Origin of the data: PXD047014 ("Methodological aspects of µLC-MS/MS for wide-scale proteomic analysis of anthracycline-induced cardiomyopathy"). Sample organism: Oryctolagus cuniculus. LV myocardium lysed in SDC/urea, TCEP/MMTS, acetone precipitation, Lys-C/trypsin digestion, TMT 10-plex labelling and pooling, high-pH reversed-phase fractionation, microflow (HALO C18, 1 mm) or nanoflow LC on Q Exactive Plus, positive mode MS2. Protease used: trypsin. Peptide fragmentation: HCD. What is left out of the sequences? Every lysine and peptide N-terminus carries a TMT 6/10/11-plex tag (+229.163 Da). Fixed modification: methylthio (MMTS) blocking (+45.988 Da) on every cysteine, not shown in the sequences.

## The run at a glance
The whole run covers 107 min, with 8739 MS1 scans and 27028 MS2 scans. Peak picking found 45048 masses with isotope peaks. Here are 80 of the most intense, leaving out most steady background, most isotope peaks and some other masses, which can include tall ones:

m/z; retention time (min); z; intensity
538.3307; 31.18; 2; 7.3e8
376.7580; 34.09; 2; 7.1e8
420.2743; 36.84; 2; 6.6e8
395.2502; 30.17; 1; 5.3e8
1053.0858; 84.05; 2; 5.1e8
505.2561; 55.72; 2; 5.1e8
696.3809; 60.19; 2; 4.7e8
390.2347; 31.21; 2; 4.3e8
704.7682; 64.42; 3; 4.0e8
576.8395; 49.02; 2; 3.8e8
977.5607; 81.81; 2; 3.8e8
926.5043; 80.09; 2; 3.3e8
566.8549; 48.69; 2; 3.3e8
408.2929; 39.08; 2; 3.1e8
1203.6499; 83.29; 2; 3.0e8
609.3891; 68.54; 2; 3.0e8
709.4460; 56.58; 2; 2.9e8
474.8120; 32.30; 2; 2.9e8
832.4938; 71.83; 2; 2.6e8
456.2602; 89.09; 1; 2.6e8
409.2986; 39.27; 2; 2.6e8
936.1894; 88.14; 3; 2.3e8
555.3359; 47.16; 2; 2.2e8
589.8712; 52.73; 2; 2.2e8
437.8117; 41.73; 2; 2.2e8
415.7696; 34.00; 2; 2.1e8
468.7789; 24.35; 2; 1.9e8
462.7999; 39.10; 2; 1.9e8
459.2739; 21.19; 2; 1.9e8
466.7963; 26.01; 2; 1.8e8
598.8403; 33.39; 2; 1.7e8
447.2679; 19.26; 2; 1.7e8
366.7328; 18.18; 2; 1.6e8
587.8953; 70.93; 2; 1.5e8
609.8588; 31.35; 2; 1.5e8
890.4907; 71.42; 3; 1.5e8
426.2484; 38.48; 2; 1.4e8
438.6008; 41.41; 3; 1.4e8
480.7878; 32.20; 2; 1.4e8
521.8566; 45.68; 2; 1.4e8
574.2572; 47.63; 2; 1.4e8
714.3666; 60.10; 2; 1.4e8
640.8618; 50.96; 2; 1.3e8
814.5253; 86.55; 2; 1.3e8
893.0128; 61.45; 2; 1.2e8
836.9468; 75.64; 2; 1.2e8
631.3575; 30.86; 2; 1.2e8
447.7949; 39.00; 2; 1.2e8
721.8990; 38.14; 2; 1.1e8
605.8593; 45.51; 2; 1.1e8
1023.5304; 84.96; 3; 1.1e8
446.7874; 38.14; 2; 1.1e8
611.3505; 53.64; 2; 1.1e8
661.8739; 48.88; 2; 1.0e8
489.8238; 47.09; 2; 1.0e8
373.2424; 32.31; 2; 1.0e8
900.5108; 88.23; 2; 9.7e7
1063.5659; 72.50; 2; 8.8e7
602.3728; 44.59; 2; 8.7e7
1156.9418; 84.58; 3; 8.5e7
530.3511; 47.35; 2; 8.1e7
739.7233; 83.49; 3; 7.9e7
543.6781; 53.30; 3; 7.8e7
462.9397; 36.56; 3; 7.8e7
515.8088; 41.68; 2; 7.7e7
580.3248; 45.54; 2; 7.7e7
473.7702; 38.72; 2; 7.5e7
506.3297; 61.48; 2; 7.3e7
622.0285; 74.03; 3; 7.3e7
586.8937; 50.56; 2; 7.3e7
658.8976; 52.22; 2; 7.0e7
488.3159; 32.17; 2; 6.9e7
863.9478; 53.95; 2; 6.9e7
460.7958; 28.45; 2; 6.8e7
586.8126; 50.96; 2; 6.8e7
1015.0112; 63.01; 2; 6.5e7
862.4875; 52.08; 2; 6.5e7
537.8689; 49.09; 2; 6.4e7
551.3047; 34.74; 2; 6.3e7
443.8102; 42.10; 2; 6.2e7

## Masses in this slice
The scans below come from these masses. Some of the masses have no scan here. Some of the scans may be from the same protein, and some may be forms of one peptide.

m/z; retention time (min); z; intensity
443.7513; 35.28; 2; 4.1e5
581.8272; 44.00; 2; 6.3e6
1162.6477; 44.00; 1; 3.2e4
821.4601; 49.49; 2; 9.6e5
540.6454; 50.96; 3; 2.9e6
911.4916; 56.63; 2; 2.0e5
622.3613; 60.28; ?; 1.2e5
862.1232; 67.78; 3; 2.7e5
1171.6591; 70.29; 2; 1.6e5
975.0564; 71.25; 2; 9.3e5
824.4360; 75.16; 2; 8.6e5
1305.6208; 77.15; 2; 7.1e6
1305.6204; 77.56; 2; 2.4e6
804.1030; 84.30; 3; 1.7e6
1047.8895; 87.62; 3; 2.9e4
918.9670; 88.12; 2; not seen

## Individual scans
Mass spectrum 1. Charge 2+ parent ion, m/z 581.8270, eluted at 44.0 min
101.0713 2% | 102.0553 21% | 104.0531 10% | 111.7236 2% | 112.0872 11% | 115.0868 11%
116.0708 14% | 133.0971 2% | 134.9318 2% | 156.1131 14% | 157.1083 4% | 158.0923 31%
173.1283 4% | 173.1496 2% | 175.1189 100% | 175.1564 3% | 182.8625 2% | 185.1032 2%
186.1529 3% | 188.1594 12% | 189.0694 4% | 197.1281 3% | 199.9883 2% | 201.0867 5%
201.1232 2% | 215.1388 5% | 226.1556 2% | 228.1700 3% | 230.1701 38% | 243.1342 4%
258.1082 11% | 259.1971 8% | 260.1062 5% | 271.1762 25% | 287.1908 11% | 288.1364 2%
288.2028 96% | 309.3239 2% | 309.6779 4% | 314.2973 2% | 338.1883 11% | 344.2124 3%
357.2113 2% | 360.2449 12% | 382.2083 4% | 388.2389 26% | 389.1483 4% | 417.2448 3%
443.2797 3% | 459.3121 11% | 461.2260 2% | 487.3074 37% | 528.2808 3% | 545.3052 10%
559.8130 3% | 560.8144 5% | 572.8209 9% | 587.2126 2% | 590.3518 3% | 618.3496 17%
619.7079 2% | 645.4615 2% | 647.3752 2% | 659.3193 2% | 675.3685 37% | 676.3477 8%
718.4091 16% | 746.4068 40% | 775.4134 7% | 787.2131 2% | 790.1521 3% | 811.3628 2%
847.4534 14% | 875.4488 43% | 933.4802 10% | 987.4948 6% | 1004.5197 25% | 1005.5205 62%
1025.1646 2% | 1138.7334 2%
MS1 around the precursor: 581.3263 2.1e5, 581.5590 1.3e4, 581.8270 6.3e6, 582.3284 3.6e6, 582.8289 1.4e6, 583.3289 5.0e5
Peak assignments: y1 175.1189, y2 288.2028, y3 417.2448, y5 545.3052, y6 676.3477, y7 775.4134, b1 287.1908, b2 388.2389, b3 487.3074, b4 618.3496, b5 675.3685, b6 746.4068, b7 875.4488, y1-18 157.1083, y1-17 158.0923, y2-17 271.1762, y5-17 528.2808, y6-17 659.3193, a1 259.1971, a2 360.2449, a3 459.3121, a4 590.3518, a5 647.3752, a6 718.4091, a7 847.4534, precursor-18^2 572.8209, internal TV-28 173.1283, internal MG 189.0694, internal AE 201.0867, internal TV 201.1232, internal EL-28 215.1388, internal EL 243.1342, internal GAE 258.1082, internal MGA 260.1062, internal VMG 288.1364, internal MGAE 389.1483, immonium E 102.0553, immonium M 104.0531, immonium R-17 112.0872, tag ion 230.1701
Proposed sequence: GTVMGAELR [99%]

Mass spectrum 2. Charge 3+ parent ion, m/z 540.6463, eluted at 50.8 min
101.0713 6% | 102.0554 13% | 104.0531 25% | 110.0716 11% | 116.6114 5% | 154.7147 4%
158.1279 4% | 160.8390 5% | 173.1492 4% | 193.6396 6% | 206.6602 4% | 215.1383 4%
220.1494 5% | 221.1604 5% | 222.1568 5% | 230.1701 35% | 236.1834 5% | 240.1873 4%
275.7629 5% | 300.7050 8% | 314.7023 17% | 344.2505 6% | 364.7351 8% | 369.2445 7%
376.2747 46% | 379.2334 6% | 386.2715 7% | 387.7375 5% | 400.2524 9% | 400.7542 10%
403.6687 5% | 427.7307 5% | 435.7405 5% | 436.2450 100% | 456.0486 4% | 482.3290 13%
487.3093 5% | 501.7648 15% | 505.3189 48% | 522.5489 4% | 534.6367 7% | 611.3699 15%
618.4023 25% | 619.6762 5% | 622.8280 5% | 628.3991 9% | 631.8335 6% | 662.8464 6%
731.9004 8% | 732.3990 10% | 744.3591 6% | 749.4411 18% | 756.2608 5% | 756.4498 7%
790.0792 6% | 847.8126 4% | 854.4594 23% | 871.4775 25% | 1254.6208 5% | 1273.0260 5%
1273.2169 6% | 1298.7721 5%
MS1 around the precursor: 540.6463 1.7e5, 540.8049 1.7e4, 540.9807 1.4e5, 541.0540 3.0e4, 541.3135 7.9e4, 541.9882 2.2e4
Peak assignments: y1 376.2747, y2 505.3189, y3 618.4023, y4 749.4411, b1 386.2715, b1^2 193.6396, b3 628.3991, b3^2 314.7023, b4 756.4498, b5 871.4775, b5^2 436.2450, b6^2 501.7648, b8^2 622.8280, y2-18 487.3093, b2-17 482.3290, b3-17 611.3699, b5-17 854.4594, b5-17^2 427.7307, precursor-18^3 534.6367, immonium Q 101.0713, immonium E 102.0554, immonium M 104.0531, tag ion 230.1701
Proposed sequence: RLEQDMLEK [99%]

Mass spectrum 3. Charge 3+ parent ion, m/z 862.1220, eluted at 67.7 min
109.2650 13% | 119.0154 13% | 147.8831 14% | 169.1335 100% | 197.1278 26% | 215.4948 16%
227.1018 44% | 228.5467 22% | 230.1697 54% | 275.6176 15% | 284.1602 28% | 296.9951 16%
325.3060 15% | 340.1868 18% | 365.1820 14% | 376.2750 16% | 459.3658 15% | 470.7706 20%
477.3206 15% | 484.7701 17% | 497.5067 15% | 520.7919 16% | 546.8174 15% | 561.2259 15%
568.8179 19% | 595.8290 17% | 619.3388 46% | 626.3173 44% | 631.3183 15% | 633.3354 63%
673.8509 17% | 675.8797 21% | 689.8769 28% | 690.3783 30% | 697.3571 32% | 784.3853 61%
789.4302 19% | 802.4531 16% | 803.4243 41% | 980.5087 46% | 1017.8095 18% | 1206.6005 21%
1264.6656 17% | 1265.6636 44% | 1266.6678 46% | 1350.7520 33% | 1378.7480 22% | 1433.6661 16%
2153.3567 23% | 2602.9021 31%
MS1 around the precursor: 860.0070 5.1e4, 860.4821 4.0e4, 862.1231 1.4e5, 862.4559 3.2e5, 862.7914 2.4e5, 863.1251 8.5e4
Peak assignments: y1 376.2750, y2 477.3206, y3 626.3173, y4 697.3571, y5 784.3853, y7 980.5087, y9 1206.6005, b6^2 484.7701, b8^2 568.8179, b9 1265.6636, b9^2 633.3354, b10 1378.7480, b10^2 689.8769, a10 1350.7520, internal PVS 284.1602, internal PEL 340.1868, tag ion 230.1697, b10^2 iso1 690.3783, b9 iso1 1266.6678
Proposed sequence: EVRPQEAPELPEPVSACTK [99%]

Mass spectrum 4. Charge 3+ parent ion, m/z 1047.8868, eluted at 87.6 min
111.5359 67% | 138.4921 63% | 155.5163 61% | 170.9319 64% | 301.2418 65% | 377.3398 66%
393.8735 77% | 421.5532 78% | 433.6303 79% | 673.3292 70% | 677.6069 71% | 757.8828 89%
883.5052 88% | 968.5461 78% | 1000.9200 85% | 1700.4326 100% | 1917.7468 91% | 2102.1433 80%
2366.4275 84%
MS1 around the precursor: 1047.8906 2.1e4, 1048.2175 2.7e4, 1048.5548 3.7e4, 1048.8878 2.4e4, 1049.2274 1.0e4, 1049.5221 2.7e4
Peak assignments: y7 968.5461, b4 673.3292, b11^2 757.8828
Proposed sequence: ADQELLLYSHDNIICGITSVAFSK [60%]; something unlisted [40%]

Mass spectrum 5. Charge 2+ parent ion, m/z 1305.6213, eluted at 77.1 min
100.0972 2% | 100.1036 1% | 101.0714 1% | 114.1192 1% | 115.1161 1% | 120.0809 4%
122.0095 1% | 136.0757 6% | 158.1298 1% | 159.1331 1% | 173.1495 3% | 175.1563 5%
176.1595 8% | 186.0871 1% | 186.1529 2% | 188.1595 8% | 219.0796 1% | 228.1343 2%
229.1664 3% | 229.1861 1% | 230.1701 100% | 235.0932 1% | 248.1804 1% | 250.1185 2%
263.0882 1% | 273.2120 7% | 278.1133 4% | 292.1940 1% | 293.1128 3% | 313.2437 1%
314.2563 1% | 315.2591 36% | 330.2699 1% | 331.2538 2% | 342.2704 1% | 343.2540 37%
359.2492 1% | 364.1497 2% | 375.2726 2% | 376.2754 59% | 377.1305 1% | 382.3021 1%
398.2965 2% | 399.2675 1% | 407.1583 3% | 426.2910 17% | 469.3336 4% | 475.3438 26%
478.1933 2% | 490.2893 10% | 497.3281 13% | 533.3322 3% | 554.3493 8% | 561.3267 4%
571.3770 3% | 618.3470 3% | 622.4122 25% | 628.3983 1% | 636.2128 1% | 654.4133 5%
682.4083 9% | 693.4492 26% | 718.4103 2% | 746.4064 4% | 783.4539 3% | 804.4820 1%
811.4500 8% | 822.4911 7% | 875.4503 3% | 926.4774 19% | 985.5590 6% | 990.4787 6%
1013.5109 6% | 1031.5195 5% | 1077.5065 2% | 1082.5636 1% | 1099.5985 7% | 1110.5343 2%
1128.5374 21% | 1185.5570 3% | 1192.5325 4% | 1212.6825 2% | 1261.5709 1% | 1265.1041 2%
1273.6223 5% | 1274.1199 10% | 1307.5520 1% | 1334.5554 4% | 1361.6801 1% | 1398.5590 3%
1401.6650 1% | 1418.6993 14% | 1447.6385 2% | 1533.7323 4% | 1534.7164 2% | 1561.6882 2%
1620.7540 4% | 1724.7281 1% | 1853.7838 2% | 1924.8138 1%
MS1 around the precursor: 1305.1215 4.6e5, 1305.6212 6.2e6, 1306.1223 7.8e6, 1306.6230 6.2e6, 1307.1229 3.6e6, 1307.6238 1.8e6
Peak assignments: y1 376.2754, y2 475.3438, y3 622.4122, y4 693.4492, y5 822.4911, y6 985.5590, y7 1099.5985, y8 1212.6825, y9 1361.6801, y10 1418.6993, y11 1533.7323, y12 1620.7540, b1 343.2540, b2 490.2893, b3 561.3267, b4 618.3470, b5 746.4064, b6 875.4503, b7 990.4787, b8 1077.5065, b9 1192.5325, b11 1398.5590, y1-17 359.2492, y5-18 804.4820, y7-17 1082.5636, y10-17 1401.6650, b2-64 426.2910, b3-64 497.3281, b4-64 554.3493, b5-64 682.4083, b6-64 811.4500, b7-64 926.4774, b8-64 1013.5109, b9-64 1128.5374, b10-64 1185.5570, b11-64 1334.5554, b12-64 1447.6385, b13-64 1561.6882, b15-64 1853.7838, b16-64 1924.8138, a1 315.2591, a3 533.3322, a5 718.4103, precursor-64^2 1273.6223, internal GQ 186.0871, internal M[+15.9949]A 219.0796, internal IN 228.1343, internal CI-28 235.0932, internal NY-28 250.1185, internal CI 263.0882, internal NY 278.1133, internal YE 293.1128, internal YEA 364.1497, internal CIN 377.1305, internal NYE 407.1583, internal NYEA 478.1933, immonium Q 101.0714, immonium F 120.0809, immonium Y 136.0757, tag ion 230.1701, precursor-64^2 iso1 1274.1199
Proposed sequence: LM[+15.9949]AGQEDSN[+0.9840]GCINYEAFVK [99%]

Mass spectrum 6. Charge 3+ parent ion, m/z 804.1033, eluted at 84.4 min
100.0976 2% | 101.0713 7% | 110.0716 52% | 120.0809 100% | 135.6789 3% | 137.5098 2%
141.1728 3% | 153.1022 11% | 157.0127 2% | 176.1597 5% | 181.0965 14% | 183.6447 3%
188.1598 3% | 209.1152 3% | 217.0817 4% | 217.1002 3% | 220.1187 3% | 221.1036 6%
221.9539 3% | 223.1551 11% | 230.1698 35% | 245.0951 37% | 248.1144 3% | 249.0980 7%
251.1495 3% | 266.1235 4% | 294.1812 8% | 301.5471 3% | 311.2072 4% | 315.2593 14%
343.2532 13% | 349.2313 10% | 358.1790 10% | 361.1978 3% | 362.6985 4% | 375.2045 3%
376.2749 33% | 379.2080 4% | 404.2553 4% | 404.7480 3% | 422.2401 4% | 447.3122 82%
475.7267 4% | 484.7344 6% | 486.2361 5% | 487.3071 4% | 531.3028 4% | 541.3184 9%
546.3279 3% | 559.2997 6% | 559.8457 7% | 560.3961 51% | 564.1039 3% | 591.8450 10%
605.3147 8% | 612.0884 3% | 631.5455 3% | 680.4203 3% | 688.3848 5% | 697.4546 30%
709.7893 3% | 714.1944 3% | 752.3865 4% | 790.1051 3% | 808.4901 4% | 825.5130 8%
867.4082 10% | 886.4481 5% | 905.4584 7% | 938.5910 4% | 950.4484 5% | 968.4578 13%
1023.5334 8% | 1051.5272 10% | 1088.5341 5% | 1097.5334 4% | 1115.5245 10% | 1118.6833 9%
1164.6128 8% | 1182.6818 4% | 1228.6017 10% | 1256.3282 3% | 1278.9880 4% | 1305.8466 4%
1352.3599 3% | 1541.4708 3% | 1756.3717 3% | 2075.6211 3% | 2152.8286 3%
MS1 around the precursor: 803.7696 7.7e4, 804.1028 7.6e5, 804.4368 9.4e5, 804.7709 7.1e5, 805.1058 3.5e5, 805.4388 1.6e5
Peak assignments: y1 376.2749, y2 447.3122, y3 560.3961, y4 697.4546, y4^2 349.2313, y5 825.5130, y6 938.5910, y8 1182.6818, y8^2 591.8450, b1 343.2532, b3 605.3147, b4 752.3865, b5 867.4082, b6 968.4578, b7 1115.5245, b8 1228.6017, y5-17 808.4901, y5-17^2 404.7480, y8-64 1118.6833, y8-64^2 559.8457, b3-64 541.3184, b4-64 688.3848, b6-18 950.4484, b7-64 1051.5272, b8-64 1164.6128, a1 315.2593, internal DT 217.0817, internal PM[+15.9949]-28 217.1002, internal HI-28 223.1551, internal PM[+15.9949] 245.0951, internal HI 251.1495, internal QH 266.1235, internal LPM[+15.9949] 358.1790, internal LQH 379.2080, internal PM[+15.9949]LQ 486.2361, immonium Q 101.0713, immonium H 110.0716, immonium F 120.0809, tag ion 230.1698
Proposed sequence: LM[+15.9949]DFDTFLPM[+15.9949]LQHIAK [99%]

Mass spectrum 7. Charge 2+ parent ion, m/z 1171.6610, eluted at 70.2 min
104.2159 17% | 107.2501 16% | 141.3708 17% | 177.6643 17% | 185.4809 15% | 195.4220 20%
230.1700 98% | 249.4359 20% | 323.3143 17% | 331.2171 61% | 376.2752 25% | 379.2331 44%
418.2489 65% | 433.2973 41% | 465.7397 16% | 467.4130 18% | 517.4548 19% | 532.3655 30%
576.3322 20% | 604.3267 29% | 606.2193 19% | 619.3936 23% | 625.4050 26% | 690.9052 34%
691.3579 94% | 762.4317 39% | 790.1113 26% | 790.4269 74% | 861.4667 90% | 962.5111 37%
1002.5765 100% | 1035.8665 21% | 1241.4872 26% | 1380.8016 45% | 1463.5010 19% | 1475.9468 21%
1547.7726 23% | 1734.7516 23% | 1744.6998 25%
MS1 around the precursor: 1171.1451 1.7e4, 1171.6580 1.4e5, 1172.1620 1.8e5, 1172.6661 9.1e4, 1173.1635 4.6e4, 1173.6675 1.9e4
Peak assignments: y1 376.2752, y2 433.2973, y3 532.3655, y4 619.3936, y8 1002.5765, y12 1380.8016, y12^2 690.9052, b1 331.2171, b2 418.2489, b3 604.3267, b4 691.3579, b5 790.4269, b6 861.4667, b7 962.5111, a3 576.3322, a5 762.4317, internal PPLA 379.2331, tag ion 230.1700
Proposed sequence: TSWSVATPPLAPAQSSVGK [99%]

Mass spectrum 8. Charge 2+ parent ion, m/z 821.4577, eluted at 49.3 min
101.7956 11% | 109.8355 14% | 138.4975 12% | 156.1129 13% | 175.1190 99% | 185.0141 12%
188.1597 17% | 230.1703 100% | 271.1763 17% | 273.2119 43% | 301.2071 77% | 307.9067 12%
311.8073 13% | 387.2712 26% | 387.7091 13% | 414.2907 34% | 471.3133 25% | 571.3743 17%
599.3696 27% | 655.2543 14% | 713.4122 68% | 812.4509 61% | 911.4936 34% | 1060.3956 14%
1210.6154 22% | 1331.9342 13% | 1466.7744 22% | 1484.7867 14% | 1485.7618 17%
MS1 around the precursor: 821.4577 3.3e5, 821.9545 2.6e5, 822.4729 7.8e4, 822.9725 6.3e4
Peak assignments: y1 175.1190, y3 387.2712, b1 301.2071, b2 414.2907, b3 471.3133, b4 599.3696, b5 713.4122, y2-17 271.1763, y8-18 911.4936, y11-18 1210.6154, a1 273.2119, a4 571.3743, precursor-18^2 812.4509, tag ion 230.1703
Proposed sequence: ALGQNPTNTEVLR [99%]

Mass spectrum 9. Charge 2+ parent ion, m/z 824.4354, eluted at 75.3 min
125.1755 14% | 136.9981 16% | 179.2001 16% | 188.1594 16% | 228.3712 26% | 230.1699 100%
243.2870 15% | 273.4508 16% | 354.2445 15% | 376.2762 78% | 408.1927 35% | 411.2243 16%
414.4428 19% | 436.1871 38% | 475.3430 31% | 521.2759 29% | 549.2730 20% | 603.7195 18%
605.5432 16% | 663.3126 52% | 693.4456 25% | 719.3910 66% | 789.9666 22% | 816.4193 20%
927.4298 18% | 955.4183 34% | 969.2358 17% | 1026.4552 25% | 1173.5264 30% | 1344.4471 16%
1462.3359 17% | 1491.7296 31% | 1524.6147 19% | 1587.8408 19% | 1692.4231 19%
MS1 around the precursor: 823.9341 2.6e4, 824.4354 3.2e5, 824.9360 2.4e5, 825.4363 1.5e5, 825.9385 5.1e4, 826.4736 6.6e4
Against scan 5, the neutral mass is about 962.37 Da lighter. Shared peaks include scan 5's y1, y2 and y4. Moved by the same mass: scan 5's b11 to 436.1871 (b2 here).
Peak assignments: y1 376.2762, y2 475.3430, y4 693.4456, b2 436.1871, b3 549.2730, b4 663.3126, b6 955.4183, b7 1026.4552, b8 1173.5264, a2 408.1927, a3 521.2759, a6 927.4298, tag ion 230.1699
Proposed sequence: GCINYEAFVK [99%]

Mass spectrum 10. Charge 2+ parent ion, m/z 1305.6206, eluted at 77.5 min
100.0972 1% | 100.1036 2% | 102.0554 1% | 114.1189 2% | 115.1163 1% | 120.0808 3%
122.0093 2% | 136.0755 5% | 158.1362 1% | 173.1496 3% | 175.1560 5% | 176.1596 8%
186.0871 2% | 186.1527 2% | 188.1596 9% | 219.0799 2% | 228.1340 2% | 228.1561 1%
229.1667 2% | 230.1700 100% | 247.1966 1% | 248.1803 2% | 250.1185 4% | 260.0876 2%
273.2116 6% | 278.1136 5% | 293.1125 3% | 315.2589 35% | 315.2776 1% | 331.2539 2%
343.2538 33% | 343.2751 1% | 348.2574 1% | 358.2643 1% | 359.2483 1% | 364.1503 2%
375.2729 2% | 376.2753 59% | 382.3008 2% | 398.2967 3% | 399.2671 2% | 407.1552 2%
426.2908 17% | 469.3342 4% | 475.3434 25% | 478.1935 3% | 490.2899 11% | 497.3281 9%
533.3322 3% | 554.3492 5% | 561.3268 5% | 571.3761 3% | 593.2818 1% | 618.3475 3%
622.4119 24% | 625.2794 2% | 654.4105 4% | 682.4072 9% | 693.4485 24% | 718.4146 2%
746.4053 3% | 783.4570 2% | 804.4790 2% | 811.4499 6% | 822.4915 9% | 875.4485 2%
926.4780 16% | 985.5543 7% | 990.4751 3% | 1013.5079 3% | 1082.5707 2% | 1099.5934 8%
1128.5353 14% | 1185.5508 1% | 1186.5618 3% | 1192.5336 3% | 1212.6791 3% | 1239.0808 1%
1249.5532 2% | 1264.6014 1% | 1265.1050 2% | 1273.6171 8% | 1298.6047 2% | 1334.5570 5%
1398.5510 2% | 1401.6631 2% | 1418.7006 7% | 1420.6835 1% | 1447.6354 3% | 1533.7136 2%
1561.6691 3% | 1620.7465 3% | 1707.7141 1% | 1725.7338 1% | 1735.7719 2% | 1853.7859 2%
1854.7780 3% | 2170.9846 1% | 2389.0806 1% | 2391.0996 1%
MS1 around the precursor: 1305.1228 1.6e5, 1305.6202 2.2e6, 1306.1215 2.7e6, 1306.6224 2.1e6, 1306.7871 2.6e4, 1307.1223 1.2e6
The same precursor as scan 5 and at about the same time. The peaks in common include scan 5's y4, y5, y6, y7, y8, y10, y11 and y12.
Peak assignments: y1 376.2753, y2 475.3434, y3 622.4119, y4 693.4485, y5 822.4915, y6 985.5543, y7 1099.5934, y8 1212.6791, y10 1418.7006, y11 1533.7136, y12 1620.7465, y13 1735.7719, b1 343.2538, b2 490.2899, b3 561.3268, b4 618.3475, b5 746.4053, b6 875.4485, b7 990.4751, b9 1192.5336, b10 1249.5532, b11 1398.5510, y1-18 358.2643, y1-17 359.2483, y5-18 804.4790, y7-17 1082.5707, y10-17 1401.6631, b2-64 426.2908, b3-64 497.3281, b4-64 554.3492, b5-64 682.4072, b6-64 811.4499, b7-64 926.4780, b8-64 1013.5079, b9-64 1128.5353, b10-64 1185.5508, b11-64 1334.5570, b12-64 1447.6354, b15-64 1853.7859, a1 315.2589, a3 533.3322, a5 718.4146, precursor-64^2 1273.6171, internal GQ 186.0871, internal M[+15.9949]A 219.0799, internal IN 228.1340, internal NY-28 250.1185, internal SN[+0.9840]G 260.0876, internal NY 278.1136, internal YE 293.1125, internal YEA 364.1503, internal NYE 407.1552, internal NYEA 478.1935, immonium E 102.0554, immonium F 120.0808, immonium Y 136.0755, tag ion 230.1700, b15-64 iso1 1854.7780
Proposed sequence: LM[+15.9949]AGQEDSN[+0.9840]GCINYEAFVK [99%]

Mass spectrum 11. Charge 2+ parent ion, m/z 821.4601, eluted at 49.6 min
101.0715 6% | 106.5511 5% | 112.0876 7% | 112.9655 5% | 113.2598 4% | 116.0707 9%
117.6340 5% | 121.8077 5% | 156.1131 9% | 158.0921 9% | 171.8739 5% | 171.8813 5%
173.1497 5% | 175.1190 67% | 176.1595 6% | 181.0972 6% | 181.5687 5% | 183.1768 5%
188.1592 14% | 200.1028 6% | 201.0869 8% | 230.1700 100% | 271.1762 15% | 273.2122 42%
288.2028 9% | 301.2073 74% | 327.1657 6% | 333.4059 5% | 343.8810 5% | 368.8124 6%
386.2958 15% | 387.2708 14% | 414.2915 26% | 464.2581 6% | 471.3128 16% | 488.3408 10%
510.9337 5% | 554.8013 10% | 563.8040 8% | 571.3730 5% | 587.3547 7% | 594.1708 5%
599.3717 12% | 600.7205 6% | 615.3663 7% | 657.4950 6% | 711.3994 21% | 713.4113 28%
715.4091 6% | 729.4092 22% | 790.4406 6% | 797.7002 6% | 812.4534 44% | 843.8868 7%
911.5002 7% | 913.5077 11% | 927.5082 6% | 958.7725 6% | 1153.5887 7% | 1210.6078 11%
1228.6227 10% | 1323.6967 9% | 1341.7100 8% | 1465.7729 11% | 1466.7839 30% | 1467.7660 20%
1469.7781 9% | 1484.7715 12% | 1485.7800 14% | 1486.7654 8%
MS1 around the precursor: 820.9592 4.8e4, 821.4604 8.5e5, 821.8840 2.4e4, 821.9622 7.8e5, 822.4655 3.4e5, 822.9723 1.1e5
The same precursor as scan 8 and at about the same time. Recurring here: scan 8's b1, b2, b3, b4, b5, y1 and y3.
Peak assignments: y1 175.1190, y2 288.2028, y3 387.2708, y11 1228.6227, y12 1341.7100, b1 301.2073, b2 414.2915, b3 471.3128, b4 599.3717, b5 713.4113, y1-17 158.0921, y2-17 271.1762, y10-18 1153.5887, y11-18 1210.6078, y12-18 1323.6967, a1 273.2122, a2 386.2958, a4 571.3730, precursor-18^2 812.4534, immonium Q 101.0715, immonium R-17 112.0876, tag ion 230.1700
Proposed sequence: ALGQNPTNTEVLR [99%]

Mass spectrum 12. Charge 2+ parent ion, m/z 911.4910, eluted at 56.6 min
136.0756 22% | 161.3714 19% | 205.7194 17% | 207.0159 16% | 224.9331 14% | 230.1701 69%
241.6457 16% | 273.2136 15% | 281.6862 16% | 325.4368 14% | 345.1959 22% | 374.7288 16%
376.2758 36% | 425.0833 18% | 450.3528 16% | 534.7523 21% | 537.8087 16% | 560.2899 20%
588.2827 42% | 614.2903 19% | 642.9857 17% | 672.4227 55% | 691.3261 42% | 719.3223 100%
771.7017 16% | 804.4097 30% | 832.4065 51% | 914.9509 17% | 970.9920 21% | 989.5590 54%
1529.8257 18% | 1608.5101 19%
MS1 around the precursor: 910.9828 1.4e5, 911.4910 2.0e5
Peak assignments: y1 376.2758, y4 672.4227, y7 989.5590, b1 345.1959, b3 588.2827, b4 719.3223, b5 832.4065, a3 560.2899, a4 691.3261, a5 804.4097, internal PGYPQA 614.2903, immonium Y 136.0756, tag ion 230.1701
Proposed sequence: DENMIPGYPQAK picked at isotope +1 [99%]

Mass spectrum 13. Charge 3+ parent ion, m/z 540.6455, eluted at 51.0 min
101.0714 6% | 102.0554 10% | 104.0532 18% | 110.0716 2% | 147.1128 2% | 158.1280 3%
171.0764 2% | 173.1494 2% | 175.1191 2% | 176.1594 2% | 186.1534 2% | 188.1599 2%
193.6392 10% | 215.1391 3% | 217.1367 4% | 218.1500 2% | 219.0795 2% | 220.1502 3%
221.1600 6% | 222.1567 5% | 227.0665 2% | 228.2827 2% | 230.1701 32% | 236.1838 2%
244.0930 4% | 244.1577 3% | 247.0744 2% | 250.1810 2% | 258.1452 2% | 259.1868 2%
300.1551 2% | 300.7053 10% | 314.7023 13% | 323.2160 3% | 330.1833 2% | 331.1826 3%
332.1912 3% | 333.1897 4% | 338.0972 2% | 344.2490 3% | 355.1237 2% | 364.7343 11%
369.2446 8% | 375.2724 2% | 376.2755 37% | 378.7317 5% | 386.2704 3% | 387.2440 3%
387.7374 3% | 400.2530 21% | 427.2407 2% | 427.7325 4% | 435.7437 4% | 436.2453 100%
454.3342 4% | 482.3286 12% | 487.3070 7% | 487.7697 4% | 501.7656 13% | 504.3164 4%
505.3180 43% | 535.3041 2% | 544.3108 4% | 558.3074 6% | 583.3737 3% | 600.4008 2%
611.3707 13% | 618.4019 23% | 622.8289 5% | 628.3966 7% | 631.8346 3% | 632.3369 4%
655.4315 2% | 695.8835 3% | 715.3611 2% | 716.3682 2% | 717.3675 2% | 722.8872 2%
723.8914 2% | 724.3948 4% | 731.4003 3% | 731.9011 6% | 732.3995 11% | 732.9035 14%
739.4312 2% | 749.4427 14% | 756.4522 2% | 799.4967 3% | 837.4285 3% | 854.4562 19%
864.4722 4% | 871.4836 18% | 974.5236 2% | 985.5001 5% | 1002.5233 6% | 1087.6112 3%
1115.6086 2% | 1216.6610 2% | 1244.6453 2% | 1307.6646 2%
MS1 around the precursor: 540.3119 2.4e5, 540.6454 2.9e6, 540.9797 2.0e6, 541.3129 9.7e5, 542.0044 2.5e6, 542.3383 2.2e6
The same precursor as scan 2 and at about the same time. Shared peaks include that scan's b5, b5^2, b6^2, b8^2, y1, y2, y3 and y4.
Peak assignments: y1 376.2755, y2 505.3180, y3 618.4019, y4 749.4427, y5 864.4722, b1 386.2704, b1^2 193.6392, b2^2 250.1810, b3 628.3966, b3^2 314.7023, b4 756.4522, b4^2 378.7317, b5 871.4836, b5^2 436.2453, b6 1002.5233, b6^2 501.7656, b7 1115.6086, b7^2 558.3074, b8 1244.6453, b8^2 622.8289, y2-18 487.3070, y2-18^2 244.1577, y6-18 974.5236, b2-17 482.3286, b3-17 611.3707, b4-17 739.4312, b5-17 854.4562, b5-18^2 427.2407, b5-17^2 427.7325, b6-17 985.5001, a3 600.4008, a7 1087.6112, a8 1216.6610, internal DM-28 219.0795, internal QD 244.0930, internal DM 247.0744, immonium Q 101.0714, immonium E 102.0554, immonium M 104.0532, tag ion 230.1701
Proposed sequence: RLEQDMLEK [99%]

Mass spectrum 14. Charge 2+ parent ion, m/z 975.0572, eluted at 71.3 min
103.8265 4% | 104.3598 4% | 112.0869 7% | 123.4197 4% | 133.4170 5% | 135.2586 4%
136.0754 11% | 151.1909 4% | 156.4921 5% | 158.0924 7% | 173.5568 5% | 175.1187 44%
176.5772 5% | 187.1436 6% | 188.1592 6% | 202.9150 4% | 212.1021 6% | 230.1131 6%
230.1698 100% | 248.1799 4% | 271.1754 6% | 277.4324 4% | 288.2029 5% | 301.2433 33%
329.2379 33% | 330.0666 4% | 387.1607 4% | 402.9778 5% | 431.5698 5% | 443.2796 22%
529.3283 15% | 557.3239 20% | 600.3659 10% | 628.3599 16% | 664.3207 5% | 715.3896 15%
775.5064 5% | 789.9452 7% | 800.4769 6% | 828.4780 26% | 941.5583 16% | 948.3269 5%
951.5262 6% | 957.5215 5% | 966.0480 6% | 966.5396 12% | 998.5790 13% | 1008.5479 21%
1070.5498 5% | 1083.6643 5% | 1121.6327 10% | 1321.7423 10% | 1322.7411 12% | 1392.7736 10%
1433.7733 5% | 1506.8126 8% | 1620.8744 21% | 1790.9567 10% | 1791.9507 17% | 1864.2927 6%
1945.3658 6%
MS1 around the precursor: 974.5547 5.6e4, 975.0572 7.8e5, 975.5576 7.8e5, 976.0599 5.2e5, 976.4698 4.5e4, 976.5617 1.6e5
Peak assignments: y1 175.1187, y2 288.2029, y8 951.5262, y9 1008.5479, y10 1121.6327, y12 1321.7423, y13 1392.7736, y14 1506.8126, y15 1620.8744, b1 329.2379, b2 443.2796, b3 557.3239, b4 628.3599, b5 715.3896, b6 828.4780, b7 941.5583, b8 998.5790, y1-17 158.0924, y2-17 271.1754, a1 301.2433, a3 529.3283, a4 600.3659, a6 800.4769, precursor-18^2 966.0480, precursor-17^2 966.5396, internal TQ-18 212.1021, internal TQ 230.1131, internal NNAS 387.1607, immonium R-17 112.0869, immonium Y 136.0754, tag ion 230.1698, y12 iso1 1322.7411
Proposed sequence: VNNASLIGLGYTQTLR [99%]

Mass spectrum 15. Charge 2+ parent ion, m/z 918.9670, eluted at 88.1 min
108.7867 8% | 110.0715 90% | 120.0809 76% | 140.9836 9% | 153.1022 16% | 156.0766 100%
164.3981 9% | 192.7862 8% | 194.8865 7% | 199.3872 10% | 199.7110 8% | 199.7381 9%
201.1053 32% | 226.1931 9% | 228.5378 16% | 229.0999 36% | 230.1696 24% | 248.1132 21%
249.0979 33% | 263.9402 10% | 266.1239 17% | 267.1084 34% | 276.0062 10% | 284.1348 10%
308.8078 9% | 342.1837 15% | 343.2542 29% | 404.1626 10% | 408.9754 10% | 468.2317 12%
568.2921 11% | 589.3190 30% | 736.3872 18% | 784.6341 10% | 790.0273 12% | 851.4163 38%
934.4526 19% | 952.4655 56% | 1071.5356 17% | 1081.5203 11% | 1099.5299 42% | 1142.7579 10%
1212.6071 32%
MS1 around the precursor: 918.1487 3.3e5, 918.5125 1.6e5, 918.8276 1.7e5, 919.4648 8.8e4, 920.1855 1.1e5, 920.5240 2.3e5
Peak assignments: y1 156.0766, y2 284.1348, b1 343.2542, b3 589.3190, b4 736.3872, b5 851.4163, b6 952.4655, b7 1099.5299, b8 1212.6071, y2-18 266.1239, y2-17 267.1084, b6-18 934.4526, b7-18 1081.5203, a7 1071.5356, internal PM-28 201.1053, internal PM 229.0999, internal LPM 342.1837, immonium H 110.0715, immonium F 120.0809, tag ion 230.1696
Proposed sequence: LMDFDTFLPMLQH [99%]

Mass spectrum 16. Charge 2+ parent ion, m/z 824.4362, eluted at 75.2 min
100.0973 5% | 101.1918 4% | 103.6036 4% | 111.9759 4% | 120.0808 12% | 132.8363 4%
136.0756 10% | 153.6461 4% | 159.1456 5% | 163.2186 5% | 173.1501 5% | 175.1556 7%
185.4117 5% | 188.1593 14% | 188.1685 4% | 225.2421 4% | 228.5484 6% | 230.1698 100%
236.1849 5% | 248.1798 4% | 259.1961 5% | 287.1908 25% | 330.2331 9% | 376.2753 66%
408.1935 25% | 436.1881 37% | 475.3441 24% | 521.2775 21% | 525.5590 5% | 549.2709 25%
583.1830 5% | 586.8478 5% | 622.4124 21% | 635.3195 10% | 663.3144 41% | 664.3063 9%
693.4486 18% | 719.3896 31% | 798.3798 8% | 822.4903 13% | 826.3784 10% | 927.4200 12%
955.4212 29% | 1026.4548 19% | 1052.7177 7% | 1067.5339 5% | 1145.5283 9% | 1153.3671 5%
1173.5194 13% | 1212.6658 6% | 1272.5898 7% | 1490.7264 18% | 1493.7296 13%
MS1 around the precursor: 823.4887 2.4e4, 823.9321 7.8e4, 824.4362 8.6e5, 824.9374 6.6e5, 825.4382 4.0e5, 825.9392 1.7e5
The same precursor as scan 9 and at about the same time. Recurring here: scan 9's b3, b4, b6, b7, b8, y1, y2 and y4.
Peak assignments: y1 376.2753, y2 475.3441, y3 622.4124, y4 693.4486, y5 822.4903, b1 287.1908, b2 436.1881, b3 549.2709, b4 663.3144, b5 826.3784, b6 955.4212, b7 1026.4548, b8 1173.5194, b9 1272.5898, a1 259.1961, a2 408.1935, a3 521.2775, a4 635.3195, a5 798.3798, a6 927.4200, a8 1145.5283, immonium F 120.0808, immonium Y 136.0756, tag ion 230.1698
Proposed sequence: GCINYEAFVK [99%]

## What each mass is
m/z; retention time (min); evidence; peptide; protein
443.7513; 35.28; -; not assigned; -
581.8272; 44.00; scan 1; GTVMGAELR; MYL3
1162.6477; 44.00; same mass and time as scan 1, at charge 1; GTVMGAELR; MYL3
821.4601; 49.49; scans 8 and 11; ALGQNPTNTEVLR; a variant or close relative of MYL3
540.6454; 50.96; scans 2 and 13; RLEQDMLEK; NEXN
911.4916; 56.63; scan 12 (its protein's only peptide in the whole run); DENMIPGYPQAK picked at isotope +1; ANO10 (rests on one peptide)
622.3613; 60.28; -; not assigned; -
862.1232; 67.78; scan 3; EVRPQEAPELPEPVSACTK; CMYA5
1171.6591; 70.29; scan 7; TSWSVATPPLAPAQSSVGK; CMYA5
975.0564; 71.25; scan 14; VNNASLIGLGYTQTLR; VDAC3
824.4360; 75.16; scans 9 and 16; GCINYEAFVK; MYL3
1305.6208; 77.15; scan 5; LM[+15.9949]AGQEDSN[+0.9840]GCINYEAFVK; MYL3
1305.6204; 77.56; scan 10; LM[+15.9949]AGQEDSN[+0.9840]GCINYEAFVK; MYL3
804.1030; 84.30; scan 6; LM[+15.9949]DFDTFLPM[+15.9949]LQHIAK; MYL3
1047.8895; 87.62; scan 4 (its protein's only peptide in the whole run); ADQELLLYSHDNIICGITSVAFSK (uncertain); GNB4, if the peptide is right (rests on one peptide)
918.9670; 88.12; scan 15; LMDFDTFLPMLQH; MYL3

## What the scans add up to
- Scans 1, 5, 6, 8, 9, 10, 11, 15 and 16: 6 peptides of Myosin light chain 3 (MYL3, G1T375) or of its close relatives.
- Scans 3 and 7: 2 peptides of Cardiomyopathy associated 5 (CMYA5, A0A5F9D171). These scans cover residues 1058-1076 and 1529-1547 of its 3683 residues.